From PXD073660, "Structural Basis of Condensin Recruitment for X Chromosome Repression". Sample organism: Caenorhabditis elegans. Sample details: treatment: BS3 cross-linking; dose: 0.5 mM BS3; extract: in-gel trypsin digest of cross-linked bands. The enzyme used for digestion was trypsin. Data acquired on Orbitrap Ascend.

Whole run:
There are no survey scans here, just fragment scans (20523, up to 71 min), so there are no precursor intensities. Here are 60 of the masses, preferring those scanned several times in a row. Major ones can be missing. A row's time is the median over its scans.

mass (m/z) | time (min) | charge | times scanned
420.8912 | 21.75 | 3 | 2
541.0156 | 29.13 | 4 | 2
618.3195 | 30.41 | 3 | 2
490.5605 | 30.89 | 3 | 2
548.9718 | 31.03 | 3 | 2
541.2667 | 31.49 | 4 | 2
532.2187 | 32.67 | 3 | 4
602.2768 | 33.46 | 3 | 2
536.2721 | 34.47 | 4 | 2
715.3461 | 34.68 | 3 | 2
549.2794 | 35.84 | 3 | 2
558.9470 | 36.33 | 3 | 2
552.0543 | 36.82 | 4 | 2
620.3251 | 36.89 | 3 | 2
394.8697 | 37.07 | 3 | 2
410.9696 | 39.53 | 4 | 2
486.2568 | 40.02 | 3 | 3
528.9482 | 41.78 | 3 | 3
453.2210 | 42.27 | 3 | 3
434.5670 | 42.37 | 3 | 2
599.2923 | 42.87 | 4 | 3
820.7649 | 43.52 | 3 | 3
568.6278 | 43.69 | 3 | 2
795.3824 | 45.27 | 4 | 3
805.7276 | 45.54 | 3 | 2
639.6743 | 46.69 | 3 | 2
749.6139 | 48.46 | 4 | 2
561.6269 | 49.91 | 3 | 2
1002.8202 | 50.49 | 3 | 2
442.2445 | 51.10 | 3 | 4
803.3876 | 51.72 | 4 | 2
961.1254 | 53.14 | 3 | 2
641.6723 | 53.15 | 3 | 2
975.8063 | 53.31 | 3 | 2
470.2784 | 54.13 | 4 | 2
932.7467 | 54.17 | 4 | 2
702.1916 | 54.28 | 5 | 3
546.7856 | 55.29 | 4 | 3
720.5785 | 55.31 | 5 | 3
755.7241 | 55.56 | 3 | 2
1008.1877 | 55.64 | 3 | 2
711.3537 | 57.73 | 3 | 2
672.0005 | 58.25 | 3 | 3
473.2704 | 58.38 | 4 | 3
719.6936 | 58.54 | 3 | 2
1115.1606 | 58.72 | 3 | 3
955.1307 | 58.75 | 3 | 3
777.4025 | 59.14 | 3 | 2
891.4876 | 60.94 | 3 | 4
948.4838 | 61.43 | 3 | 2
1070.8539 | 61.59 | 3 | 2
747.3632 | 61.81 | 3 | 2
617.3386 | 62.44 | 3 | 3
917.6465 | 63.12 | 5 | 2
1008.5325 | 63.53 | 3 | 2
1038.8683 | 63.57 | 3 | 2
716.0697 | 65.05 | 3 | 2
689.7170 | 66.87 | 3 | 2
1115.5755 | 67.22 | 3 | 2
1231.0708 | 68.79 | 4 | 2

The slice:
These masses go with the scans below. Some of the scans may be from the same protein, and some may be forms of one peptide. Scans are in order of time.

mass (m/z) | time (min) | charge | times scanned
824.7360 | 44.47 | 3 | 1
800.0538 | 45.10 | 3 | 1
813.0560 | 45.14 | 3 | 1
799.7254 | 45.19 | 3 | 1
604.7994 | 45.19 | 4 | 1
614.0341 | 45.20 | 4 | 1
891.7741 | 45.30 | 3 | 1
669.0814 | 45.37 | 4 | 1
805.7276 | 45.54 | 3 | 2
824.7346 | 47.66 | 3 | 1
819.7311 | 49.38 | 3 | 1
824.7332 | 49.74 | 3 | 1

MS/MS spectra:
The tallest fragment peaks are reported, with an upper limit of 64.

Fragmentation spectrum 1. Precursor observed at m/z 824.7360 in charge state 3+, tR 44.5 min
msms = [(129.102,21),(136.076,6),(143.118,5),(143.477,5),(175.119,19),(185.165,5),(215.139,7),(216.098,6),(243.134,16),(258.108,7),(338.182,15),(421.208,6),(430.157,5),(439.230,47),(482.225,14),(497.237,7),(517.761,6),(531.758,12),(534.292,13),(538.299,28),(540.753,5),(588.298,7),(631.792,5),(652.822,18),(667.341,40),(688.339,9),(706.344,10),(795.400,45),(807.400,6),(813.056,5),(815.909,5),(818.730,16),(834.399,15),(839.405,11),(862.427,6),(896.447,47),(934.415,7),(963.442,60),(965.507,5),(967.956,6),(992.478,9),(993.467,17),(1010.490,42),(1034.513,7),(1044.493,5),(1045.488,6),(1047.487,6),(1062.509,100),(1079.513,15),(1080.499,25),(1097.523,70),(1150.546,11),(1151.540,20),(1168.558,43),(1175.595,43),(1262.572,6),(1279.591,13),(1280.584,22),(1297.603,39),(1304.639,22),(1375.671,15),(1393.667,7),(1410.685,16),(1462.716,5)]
Ions assigned: y1 = 175.12 | y2 = 338.18 | y3 = 439.23 | y4 = 538.30 | y5 = 667.34 | y6 = 795.40 | y7 = 896.45 | y8 = 1010.49 | y9 = 1097.52 | y10 = 1168.56 | y11 = 1297.60 | y12 = 1410.69 | b3 = 421.21 | b4 = 534.29 | b5 = 706.34 | b6 = 834.40 | b7 = 963.44 | b7++ = 482.23 | b8 = 1062.51 | b8++ = 531.76 | b9 = 1175.60 | b9++ = 588.30 | b10 = 1304.64 | b10++ = 652.82 | b11 = 1375.67 | b11++ = 688.34 | b12 = 1462.72 | b14++ = 839.41 | b16++ = 967.96 | y8-H2O = 992.48 | y8-NH3 = 993.47 | y8-NH3++ = 497.24 | y9-H2O = 1079.51 | y9-NH3 = 1080.50 | y9-NH3++ = 540.75 | y10-H2O = 1150.55 | y10-NH3 = 1151.54 | y11-H2O = 1279.59 | y11-NH3 = 1280.58 | y12-NH3 = 1393.67 | b8-H2O = 1044.49 | b8-NH3 = 1045.49 | a8 = 1034.51 | precursor-H2O+++ = 818.73 | internal EL-CO = 215.14 | internal NT = 216.10 | internal EL = 243.13 | internal QE = 258.11 | internal D(+57.02)QE = 430.16 | Imm-Y = 136.08
Shortlist:
- KYELD(+57.02)QEVIEASNTQEVTYR (strong, 90%)
Source protein: Chromosome condensation protein dpy-27 (dpy-27, P48996)

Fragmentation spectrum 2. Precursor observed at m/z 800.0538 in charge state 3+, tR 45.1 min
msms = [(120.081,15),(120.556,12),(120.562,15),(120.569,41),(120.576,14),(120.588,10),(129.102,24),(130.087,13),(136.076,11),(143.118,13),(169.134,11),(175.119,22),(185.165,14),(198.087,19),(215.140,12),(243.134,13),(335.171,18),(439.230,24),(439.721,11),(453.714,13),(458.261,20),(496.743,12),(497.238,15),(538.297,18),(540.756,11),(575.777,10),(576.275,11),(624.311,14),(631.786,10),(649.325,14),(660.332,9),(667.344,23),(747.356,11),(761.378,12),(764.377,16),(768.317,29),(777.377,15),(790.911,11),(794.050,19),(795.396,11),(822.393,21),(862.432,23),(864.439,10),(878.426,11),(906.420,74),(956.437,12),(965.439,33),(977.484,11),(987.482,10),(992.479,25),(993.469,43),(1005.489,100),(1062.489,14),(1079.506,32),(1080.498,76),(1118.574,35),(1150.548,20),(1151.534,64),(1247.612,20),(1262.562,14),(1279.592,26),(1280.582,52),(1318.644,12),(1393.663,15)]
Compared with scan 1, this peptide measures about 74.05 Da lighter. The peaks in common include scan 1's y1, y3, y4, y5 and y6.
Ions assigned: y1 = 175.12 | y3 = 439.23 | y4 = 538.30 | y5 = 667.34 | y6 = 795.40 | y8 = 993.47 | y8++ = 497.24 | y9 = 1080.50 | y9++ = 540.76 | y10 = 1151.53 | y10++ = 576.28 | y11 = 1280.58 | y12 = 1393.66 | b5 = 649.33 | b6 = 777.38 | b7 = 906.42 | b7++ = 453.71 | b8 = 1005.49 | b9 = 1118.57 | b10 = 1247.61 | b10++ = 624.31 | b11 = 1318.64 | y7-H2O = 878.43 | y7-H2O++ = 439.72 | y9-H2O = 1062.49 | y11-H2O = 1262.56 | y11-H2O++ = 631.79 | b8-H2O = 987.48 | precursor-H2O+++ = 794.05 | internal EL-CO = 215.14 | internal EL = 243.13 | Imm-Y = 136.08
Shortlist:
- KYELDQEVIEASN(-17.03)TQEVTYR (moderate, 70%)
Source protein: Chromosome condensation protein dpy-27 (dpy-27, P48996), if the peptide is right

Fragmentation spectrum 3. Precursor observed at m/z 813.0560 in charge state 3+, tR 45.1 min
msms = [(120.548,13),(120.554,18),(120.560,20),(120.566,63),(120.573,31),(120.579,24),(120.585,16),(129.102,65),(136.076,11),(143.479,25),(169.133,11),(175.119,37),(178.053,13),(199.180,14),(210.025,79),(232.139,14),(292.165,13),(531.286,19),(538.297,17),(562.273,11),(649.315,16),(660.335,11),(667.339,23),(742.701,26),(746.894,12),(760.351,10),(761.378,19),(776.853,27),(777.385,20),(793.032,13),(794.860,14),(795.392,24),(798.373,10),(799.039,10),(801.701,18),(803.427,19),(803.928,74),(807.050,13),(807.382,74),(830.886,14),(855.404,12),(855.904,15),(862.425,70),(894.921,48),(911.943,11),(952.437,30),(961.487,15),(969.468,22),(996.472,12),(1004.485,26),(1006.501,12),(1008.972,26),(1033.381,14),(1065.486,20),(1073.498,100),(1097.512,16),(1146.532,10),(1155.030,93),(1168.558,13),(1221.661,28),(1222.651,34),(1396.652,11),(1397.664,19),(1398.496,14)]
Compared with scan 1, this peptide measures about 35.04 Da lighter. Shared peaks include that scan's y1, y4, y5, y6, y9 and y10.
Ions assigned: y1 = 175.12 | y4 = 538.30 | y5 = 667.34 | y6 = 795.39 | y9 = 1097.51 | y10 = 1168.56 | y14++ = 830.89 | y15++ = 894.92 | y16++ = 952.44 | y17++ = 1008.97 | y18++ = 1073.50 | y19++ = 1155.03 | b2 = 292.17 | b5 = 649.32 | b6 = 777.39 | b6-NH3 = 760.35 | b9-NH3++ = 562.27 | precursor-H2O+++ = 807.05 | precursor-NH3+++ = 807.38 | Imm-Y = 136.08
Shortlist:
- KYELDQEVIEASNTQEVTYR with a sodium ion in place of a proton (+21.982 Da) (unlocalised) (strong, 90%)
Source protein: Chromosome condensation protein dpy-27 (dpy-27, P48996)

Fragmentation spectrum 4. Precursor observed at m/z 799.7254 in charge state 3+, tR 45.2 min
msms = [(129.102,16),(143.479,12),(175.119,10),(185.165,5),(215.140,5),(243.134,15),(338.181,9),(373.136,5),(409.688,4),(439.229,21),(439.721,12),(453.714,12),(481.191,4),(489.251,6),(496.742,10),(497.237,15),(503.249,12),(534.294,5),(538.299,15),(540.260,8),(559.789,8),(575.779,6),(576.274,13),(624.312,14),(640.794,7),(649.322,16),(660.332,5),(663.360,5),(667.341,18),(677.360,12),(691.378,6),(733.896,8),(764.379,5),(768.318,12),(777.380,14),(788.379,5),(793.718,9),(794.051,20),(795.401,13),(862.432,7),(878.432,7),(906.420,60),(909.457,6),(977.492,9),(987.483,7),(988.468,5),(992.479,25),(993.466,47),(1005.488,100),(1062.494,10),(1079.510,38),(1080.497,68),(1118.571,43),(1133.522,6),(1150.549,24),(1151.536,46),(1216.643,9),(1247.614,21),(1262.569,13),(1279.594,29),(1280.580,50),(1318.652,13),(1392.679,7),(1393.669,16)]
Ions assigned: nothing assigned
Shortlist: not identified

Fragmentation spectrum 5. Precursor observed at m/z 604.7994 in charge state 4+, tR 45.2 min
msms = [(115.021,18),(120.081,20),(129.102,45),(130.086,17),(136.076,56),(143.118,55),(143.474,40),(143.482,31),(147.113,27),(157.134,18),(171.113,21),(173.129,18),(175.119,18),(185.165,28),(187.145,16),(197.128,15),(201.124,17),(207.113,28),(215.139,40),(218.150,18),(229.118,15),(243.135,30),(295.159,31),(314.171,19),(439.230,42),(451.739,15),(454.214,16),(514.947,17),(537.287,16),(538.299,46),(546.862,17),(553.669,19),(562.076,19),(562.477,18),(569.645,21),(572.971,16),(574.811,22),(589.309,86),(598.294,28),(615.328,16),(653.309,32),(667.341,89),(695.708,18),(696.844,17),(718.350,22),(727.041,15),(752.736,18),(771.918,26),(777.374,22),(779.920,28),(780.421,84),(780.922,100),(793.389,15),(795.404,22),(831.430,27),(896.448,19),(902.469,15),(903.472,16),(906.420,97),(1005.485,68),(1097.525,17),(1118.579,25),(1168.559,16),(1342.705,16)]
Ions assigned: y1 = 175.12 | y3 = 439.23 | y4 = 538.30 | y5 = 667.34 | y6 = 795.40 | y7 = 896.45 | y9 = 1097.53 | y10 = 1168.56 | b6 = 777.37 | b7 = 906.42 | b8 = 1005.49 | b9 = 1118.58 | y12-H2O++ = 696.84 | internal IEA = 314.17 | Imm-Y = 136.08
Shortlist:
- KYELDQEVIEASNTQEVTYR at M+1 (very strong, 99%)
Source protein: Chromosome condensation protein dpy-27 (dpy-27, P48996)

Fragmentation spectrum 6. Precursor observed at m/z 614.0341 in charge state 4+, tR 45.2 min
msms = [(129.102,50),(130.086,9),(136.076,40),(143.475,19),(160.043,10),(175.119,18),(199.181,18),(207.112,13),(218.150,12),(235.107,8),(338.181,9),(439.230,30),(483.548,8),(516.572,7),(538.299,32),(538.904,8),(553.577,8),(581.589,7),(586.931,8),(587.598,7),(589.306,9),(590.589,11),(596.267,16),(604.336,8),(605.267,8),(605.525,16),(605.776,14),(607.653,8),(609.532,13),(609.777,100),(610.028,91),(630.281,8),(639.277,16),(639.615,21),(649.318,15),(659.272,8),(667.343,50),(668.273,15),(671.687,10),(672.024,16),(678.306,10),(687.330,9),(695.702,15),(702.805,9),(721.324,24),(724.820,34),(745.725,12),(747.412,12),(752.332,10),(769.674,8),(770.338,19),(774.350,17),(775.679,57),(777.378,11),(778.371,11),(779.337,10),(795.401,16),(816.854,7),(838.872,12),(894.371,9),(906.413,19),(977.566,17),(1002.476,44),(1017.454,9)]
Against scan 1, the neutral mass is about 19.08 Da lighter. The peaks in common include scan 1's y1, y2, y3, y4, y5 and y6.
Ions assigned: y1 = 175.12 | y2 = 338.18 | y3 = 439.23 | y4 = 538.30 | y5 = 667.34 | y6 = 795.40 | y11++ = 668.27 | y12++ = 724.82 | y13++ = 774.35 | y14++ = 838.87 | b5 = 649.32 | b6 = 777.38 | b7 = 906.41 | b13++ = 779.34 | y6-NH3 = 778.37 | y11-H2O++ = 659.27 | b13-H2O++ = 770.34 | precursor-H2O++++ = 609.53 | precursor-NH3++++ = 609.78 | Imm-Y = 136.08 | precursor-NH3++++ isotope = 610.03
Shortlist:
- KYELDQEVIEASNTQEVTYR with a calcium ion in place of two protons (+37.947 Da) (unlocalised) (strong, 90%)
Source protein: Chromosome condensation protein dpy-27 (dpy-27, P48996)

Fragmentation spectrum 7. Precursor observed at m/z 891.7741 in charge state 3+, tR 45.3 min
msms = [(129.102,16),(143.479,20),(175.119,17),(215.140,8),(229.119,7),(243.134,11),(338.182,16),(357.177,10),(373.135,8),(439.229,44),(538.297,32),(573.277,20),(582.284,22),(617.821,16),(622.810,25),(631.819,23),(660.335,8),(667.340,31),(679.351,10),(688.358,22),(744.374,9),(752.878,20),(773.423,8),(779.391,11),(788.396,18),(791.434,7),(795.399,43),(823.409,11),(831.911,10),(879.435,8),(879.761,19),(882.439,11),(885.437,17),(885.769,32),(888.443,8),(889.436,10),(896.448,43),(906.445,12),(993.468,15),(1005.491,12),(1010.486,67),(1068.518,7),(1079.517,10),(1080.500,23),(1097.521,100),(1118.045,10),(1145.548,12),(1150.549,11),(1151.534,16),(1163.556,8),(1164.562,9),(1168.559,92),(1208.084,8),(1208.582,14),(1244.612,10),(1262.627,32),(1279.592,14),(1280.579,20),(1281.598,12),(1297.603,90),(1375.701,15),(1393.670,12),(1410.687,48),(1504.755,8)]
Against scan 1, this peptide measures about 201.11 Da heavier. Recurring here: scan 1's y5, y6, y7, y8, y9, y10, y11 and y12. Shifted by that mass, divided by the ion's charge: scan 1's b7 to 1164.56 (b9 here), b16++ to 1068.52 (b18++ here).
Ions assigned: y1 = 175.12 | y2 = 338.18 | y3 = 439.23 | y4 = 538.30 | y5 = 667.34 | y6 = 795.40 | y7 = 896.45 | y8 = 1010.49 | y9 = 1097.52 | y10 = 1168.56 | y11 = 1297.60 | y12 = 1410.69 | y20++ = 1208.08 | b9 = 1164.56 | b15++ = 889.44 | b18++ = 1068.52 | b19++ = 1118.05 | y8-NH3 = 993.47 | y9-H2O = 1079.52 | y9-NH3 = 1080.50 | y10-H2O = 1150.55 | y10-NH3 = 1151.53 | y11-H2O = 1279.59 | y11-NH3 = 1280.58 | y12-NH3 = 1393.67 | b12-H2O++ = 744.37 | b14-H2O++ = 823.41 | precursor-H2O+++ = 885.77 | internal EL-CO = 215.14 | internal LD = 229.12 | internal EL = 243.13 | internal LDQ = 357.18 | internal DQE = 373.14 | y20++ isotope = 1208.58
Shortlist:
- SK(+43.01)KYELDQEVIEASNTQEVTYR (moderate, 65%)
- SKK(+43.01)YELDQEVIEASNTQEVTYR (very weak, 15%)
- (+43.01)-SKKYELDQEVIEASNTQEVTYR (very weak, 10%)
Source protein: Chromosome condensation protein dpy-27 (dpy-27, P48996)

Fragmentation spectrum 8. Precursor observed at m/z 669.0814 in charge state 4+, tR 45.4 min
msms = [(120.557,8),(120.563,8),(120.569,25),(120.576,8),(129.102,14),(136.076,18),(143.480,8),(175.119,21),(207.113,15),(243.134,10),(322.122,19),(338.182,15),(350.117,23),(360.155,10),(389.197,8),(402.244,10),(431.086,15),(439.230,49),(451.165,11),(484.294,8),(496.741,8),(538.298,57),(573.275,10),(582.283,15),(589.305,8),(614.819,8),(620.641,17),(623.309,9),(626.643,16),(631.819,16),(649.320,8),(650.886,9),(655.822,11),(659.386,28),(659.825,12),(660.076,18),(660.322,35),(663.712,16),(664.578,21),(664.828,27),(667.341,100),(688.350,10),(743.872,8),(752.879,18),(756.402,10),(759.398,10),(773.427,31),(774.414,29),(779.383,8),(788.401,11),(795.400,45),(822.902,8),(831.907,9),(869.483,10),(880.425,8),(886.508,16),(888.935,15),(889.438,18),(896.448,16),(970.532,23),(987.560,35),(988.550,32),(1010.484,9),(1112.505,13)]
Ions assigned: y1 = 175.12 | y2 = 338.18 | y3 = 439.23 | y4 = 538.30 | y5 = 667.34 | y6 = 795.40 | y7 = 896.45 | y8 = 1010.48 | b15++ = 889.44 | b20+++ = 779.38 | y6-H2O++ = 389.20 | y8-H2O++ = 496.74 | b6-H2O = 774.41 | b10-H2O++ = 623.31 | b15-H2O++ = 880.43 | precursor-H2O++++ = 664.58 | precursor-NH3++++ = 664.83 | internal EL = 243.13 | Imm-Y = 136.08
Shortlist:
- (+43.01)-SKKYELDQEVIEASNTQEVTYR (very weak, 30%)
Source protein: Chromosome condensation protein dpy-27 (dpy-27, P48996), if the peptide is right

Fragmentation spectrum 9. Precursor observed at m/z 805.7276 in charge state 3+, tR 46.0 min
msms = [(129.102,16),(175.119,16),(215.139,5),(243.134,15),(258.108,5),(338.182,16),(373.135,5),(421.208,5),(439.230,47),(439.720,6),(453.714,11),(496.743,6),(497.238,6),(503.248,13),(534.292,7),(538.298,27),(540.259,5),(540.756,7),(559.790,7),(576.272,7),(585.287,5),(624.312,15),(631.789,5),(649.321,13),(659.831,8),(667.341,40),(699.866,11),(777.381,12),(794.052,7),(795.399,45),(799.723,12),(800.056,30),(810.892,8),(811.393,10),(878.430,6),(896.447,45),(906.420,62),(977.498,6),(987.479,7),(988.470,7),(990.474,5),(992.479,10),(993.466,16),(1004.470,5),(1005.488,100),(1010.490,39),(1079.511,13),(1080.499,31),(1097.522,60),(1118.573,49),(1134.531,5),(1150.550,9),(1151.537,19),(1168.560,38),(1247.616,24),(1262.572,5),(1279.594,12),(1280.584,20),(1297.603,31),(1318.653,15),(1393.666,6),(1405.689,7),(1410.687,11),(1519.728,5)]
Relative to scan 1, this peptide measures about 57.03 Da lighter. The peaks in common include scan 1's y5, y6, y7, y8, y9, y10, y11 and y12. Moved by the same mass, divided by the ion's charge: that scan's b5 to 649.32, b6 to 777.38, b7 to 906.42, b7++ to 453.71, b8 to 1005.49.
Ions assigned: y1 = 175.12 | y2 = 338.18 | y3 = 439.23 | y4 = 538.30 | y5 = 667.34 | y6 = 795.40 | y7 = 896.45 | y8 = 1010.49 | y9 = 1097.52 | y10 = 1168.56 | y11 = 1297.60 | y12 = 1410.69 | b3 = 421.21 | b4 = 534.29 | b5 = 649.32 | b6 = 777.38 | b7 = 906.42 | b7++ = 453.71 | b8 = 1005.49 | b8++ = 503.25 | b9 = 1118.57 | b9++ = 559.79 | b10 = 1247.62 | b10++ = 624.31 | b11 = 1318.65 | b11++ = 659.83 | b12 = 1405.69 | b13 = 1519.73 | b14++ = 810.89 | y7-H2O = 878.43 | y7-H2O++ = 439.72 | y8-H2O = 992.48 | y8-NH3 = 993.47 | y8-H2O++ = 496.74 | y8-NH3++ = 497.24 | y9-H2O = 1079.51 | y9-NH3 = 1080.50 | y9-H2O++ = 540.26 | y9-NH3++ = 540.76 | y10-H2O = 1150.55 | y10-NH3 = 1151.54 | y10-NH3++ = 576.27 | y11-H2O = 1279.59 | y11-NH3 = 1280.58 | y12-NH3 = 1393.67 | y14-NH3++ = 811.39 | b8-H2O = 987.48 | b8-NH3 = 988.47 | a8 = 977.50 | precursor-H2O+++ = 799.72 | precursor-NH3+++ = 800.06 | internal EL-CO = 215.14 | internal EL = 243.13 | internal QE = 258.11 | internal DQE = 373.14
Shortlist:
- KYELDQEVIEASNTQEVTYR (very strong, 99%)
Source protein: Chromosome condensation protein dpy-27 (dpy-27, P48996)

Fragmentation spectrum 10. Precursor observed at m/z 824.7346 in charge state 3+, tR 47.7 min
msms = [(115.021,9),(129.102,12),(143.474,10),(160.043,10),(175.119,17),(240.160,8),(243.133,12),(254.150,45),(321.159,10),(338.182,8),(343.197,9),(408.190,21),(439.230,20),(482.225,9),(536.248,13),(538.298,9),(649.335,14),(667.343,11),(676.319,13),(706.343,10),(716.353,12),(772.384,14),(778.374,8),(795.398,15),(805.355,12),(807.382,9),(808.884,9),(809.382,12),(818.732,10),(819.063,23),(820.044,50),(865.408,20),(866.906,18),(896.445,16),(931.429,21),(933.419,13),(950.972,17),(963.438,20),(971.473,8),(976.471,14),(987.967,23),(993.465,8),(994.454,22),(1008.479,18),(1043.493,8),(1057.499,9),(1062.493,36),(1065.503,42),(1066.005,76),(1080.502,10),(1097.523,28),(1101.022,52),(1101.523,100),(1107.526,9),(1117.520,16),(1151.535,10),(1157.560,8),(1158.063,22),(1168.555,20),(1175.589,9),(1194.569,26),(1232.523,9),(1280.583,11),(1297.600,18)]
Ions assigned: y1 = 175.12 | y2 = 338.18 | y3 = 439.23 | y4 = 538.30 | y5 = 667.34 | y6 = 795.40 | y7 = 896.45 | y9 = 1097.52 | y10 = 1168.56 | y11 = 1297.60 | b5 = 706.34 | b7 = 963.44 | b7++ = 482.23 | b9 = 1175.59 | y2-NH3 = 321.16 | y5-H2O = 649.34 | y6-NH3 = 778.37 | y8-NH3 = 993.47 | y9-NH3 = 1080.50 | y10-NH3 = 1151.54 | y11-NH3 = 1280.58 | b17-H2O++ = 1008.48 | precursor-H2O+++ = 818.73 | precursor-NH3+++ = 819.06
Shortlist:
- KYELD(+57.02)QEVIEASNTQEVTYR (very weak, 25%)
- KYE(+57.02)LDQEVIEASNTQEVTYR (very weak, 25%)
- K(+57.02)YELDQEVIEASNTQEVTYR (very weak, 10%)
- (+57.02)-KYELDQEVIEASNTQEVTYR (very weak, 10%)
Source protein: Chromosome condensation protein dpy-27 (dpy-27, P48996), if the peptide is right

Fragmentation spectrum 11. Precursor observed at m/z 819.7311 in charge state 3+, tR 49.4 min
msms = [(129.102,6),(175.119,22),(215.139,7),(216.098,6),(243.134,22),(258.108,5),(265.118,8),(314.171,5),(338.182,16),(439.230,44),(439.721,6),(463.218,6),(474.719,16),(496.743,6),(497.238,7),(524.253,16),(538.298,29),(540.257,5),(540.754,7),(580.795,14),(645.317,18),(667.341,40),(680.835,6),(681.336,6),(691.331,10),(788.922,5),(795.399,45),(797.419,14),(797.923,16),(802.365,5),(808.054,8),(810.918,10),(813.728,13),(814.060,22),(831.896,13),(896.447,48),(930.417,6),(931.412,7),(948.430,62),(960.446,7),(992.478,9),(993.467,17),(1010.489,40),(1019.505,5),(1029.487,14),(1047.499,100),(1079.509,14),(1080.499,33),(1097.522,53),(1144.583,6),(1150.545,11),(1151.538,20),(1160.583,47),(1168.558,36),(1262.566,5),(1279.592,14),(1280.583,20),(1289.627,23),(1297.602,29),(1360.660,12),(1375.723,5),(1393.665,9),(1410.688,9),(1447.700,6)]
Ions assigned: y1 = 175.12 | y2 = 338.18 | y3 = 439.23 | y4 = 538.30 | y5 = 667.34 | y6 = 795.40 | y7 = 896.45 | y8 = 1010.49 | y9 = 1097.52 | y10 = 1168.56 | y11 = 1297.60 | y12 = 1410.69 | b3 = 463.22 | b5 = 691.33 | b7 = 948.43 | b7++ = 474.72 | b8 = 1047.50 | b8++ = 524.25 | b9 = 1160.58 | b9++ = 580.80 | b10 = 1289.63 | b10++ = 645.32 | b11 = 1360.66 | b11++ = 680.84 | b12 = 1447.70 | b14++ = 831.90 | b16++ = 960.45 | y7-H2O++ = 439.72 | y8-H2O = 992.48 | y8-NH3 = 993.47 | y8-H2O++ = 496.74 | y8-NH3++ = 497.24 | y9-H2O = 1079.51 | y9-NH3 = 1080.50 | y9-H2O++ = 540.26 | y9-NH3++ = 540.75 | y10-H2O = 1150.55 | y10-NH3 = 1151.54 | y11-H2O = 1279.59 | y11-NH3 = 1280.58 | y12-NH3 = 1393.67 | b6-NH3 = 802.37 | b7-H2O = 930.42 | b7-NH3 = 931.41 | b8-H2O = 1029.49 | a8 = 1019.51 | precursor-H2O+++ = 813.73 | precursor-NH3+++ = 814.06 | internal EL-CO = 215.14 | internal NT = 216.10 | internal EL = 243.13 | internal QE = 258.11 | internal TY = 265.12 | internal IEA = 314.17 | b11++ isotope = 681.34
Shortlist:
- (+42.01)-KYELDQEVIEASNTQEVTYR (weak, 40%)
Source protein: Chromosome condensation protein dpy-27 (dpy-27, P48996), if the peptide is right

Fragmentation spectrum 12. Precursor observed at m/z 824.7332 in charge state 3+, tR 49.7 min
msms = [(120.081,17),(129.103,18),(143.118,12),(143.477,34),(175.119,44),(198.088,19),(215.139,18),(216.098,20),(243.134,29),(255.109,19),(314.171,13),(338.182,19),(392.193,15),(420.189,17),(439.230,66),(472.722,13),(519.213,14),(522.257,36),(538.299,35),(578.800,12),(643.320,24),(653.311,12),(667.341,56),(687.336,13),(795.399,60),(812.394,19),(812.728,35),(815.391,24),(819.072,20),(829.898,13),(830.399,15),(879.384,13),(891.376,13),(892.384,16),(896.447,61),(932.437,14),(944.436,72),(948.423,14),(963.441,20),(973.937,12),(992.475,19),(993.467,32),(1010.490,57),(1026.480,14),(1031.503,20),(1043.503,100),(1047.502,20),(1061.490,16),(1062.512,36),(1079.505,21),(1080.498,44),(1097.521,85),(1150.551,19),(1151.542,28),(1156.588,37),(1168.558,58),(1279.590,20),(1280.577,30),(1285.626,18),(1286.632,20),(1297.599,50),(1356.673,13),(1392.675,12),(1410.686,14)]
Ions assigned: y1 = 175.12 | y2 = 338.18 | y3 = 439.23 | y4 = 538.30 | y5 = 667.34 | y6 = 795.40 | y7 = 896.45 | y8 = 1010.49 | y9 = 1097.52 | y10 = 1168.56 | y11 = 1297.60 | y12 = 1410.69 | b7 = 963.44 | b8 = 1062.51 | y8-H2O = 992.48 | y8-NH3 = 993.47 | y9-H2O = 1079.51 | y9-NH3 = 1080.50 | y10-H2O = 1150.55 | y10-NH3 = 1151.54 | y11-H2O = 1279.59 | y11-NH3 = 1280.58 | y12-H2O = 1392.68 | y16-H2O++ = 932.44 | b10-H2O = 1286.63 | b14-H2O++ = 830.40 | internal NT-H2O = 198.09 | internal EL-CO = 215.14 | internal NT = 216.10 | internal EL = 243.13 | internal IEA = 314.17
Shortlist:
- (+57.02)-KYELDQEVIEASNTQEVTYR (very weak, 25%)
- KYELD(+57.02)QEVIEASNTQEVTYR (very weak, 15%)
- KYELDQE(+57.02)VIEASNTQEVTYR (very weak, 15%)
- KYE(+57.02)LDQEVIEASNTQEVTYR (very weak, 15%)
Source protein: Chromosome condensation protein dpy-27 (dpy-27, P48996), if the peptide is right

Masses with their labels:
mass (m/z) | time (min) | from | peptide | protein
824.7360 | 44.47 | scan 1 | KYELD(+57.02)QEVIEASNTQEVTYR | dpy-27
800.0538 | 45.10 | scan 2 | KYELDQEVIEASN(-17.03)TQEVTYR (uncertain) | dpy-27, if the peptide is right
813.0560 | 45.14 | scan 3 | KYELDQEVIEASNTQEVTYR plus a sodium ion in place of a proton (+21.982 Da), site not determined | dpy-27
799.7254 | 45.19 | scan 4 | unlabelled | -
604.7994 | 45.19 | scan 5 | KYELDQEVIEASNTQEVTYR at M+1 | dpy-27
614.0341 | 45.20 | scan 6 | KYELDQEVIEASNTQEVTYR, carrying a calcium ion in place of two protons (+37.947 Da) at an undetermined site | dpy-27
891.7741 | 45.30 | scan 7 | SK(+43.01)KYELDQEVIEASNTQEVTYR (site uncertain) | dpy-27
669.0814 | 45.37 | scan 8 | (+43.01)-SKKYELDQEVIEASNTQEVTYR (only a guess) | dpy-27, if the peptide is right
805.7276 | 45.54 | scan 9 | KYELDQEVIEASNTQEVTYR | dpy-27
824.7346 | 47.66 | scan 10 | KYELD(+57.02)QEVIEASNTQEVTYR (only a guess) | dpy-27, if the peptide is right
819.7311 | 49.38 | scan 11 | (+42.01)-KYELDQEVIEASNTQEVTYR (only a guess) | dpy-27, if the peptide is right
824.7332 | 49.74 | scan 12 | (+57.02)-KYELDQEVIEASNTQEVTYR (only a guess) | dpy-27, if the peptide is right

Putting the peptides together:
- Scans 1, 3, 5, 6, 7 and 9: 2 peptides of Chromosome condensation protein dpy-27 (dpy-27, P48996). These scans cover residues 583-604 of its 1469 residues. Scans 2, 8, 10, 11 and 12 may belong here too.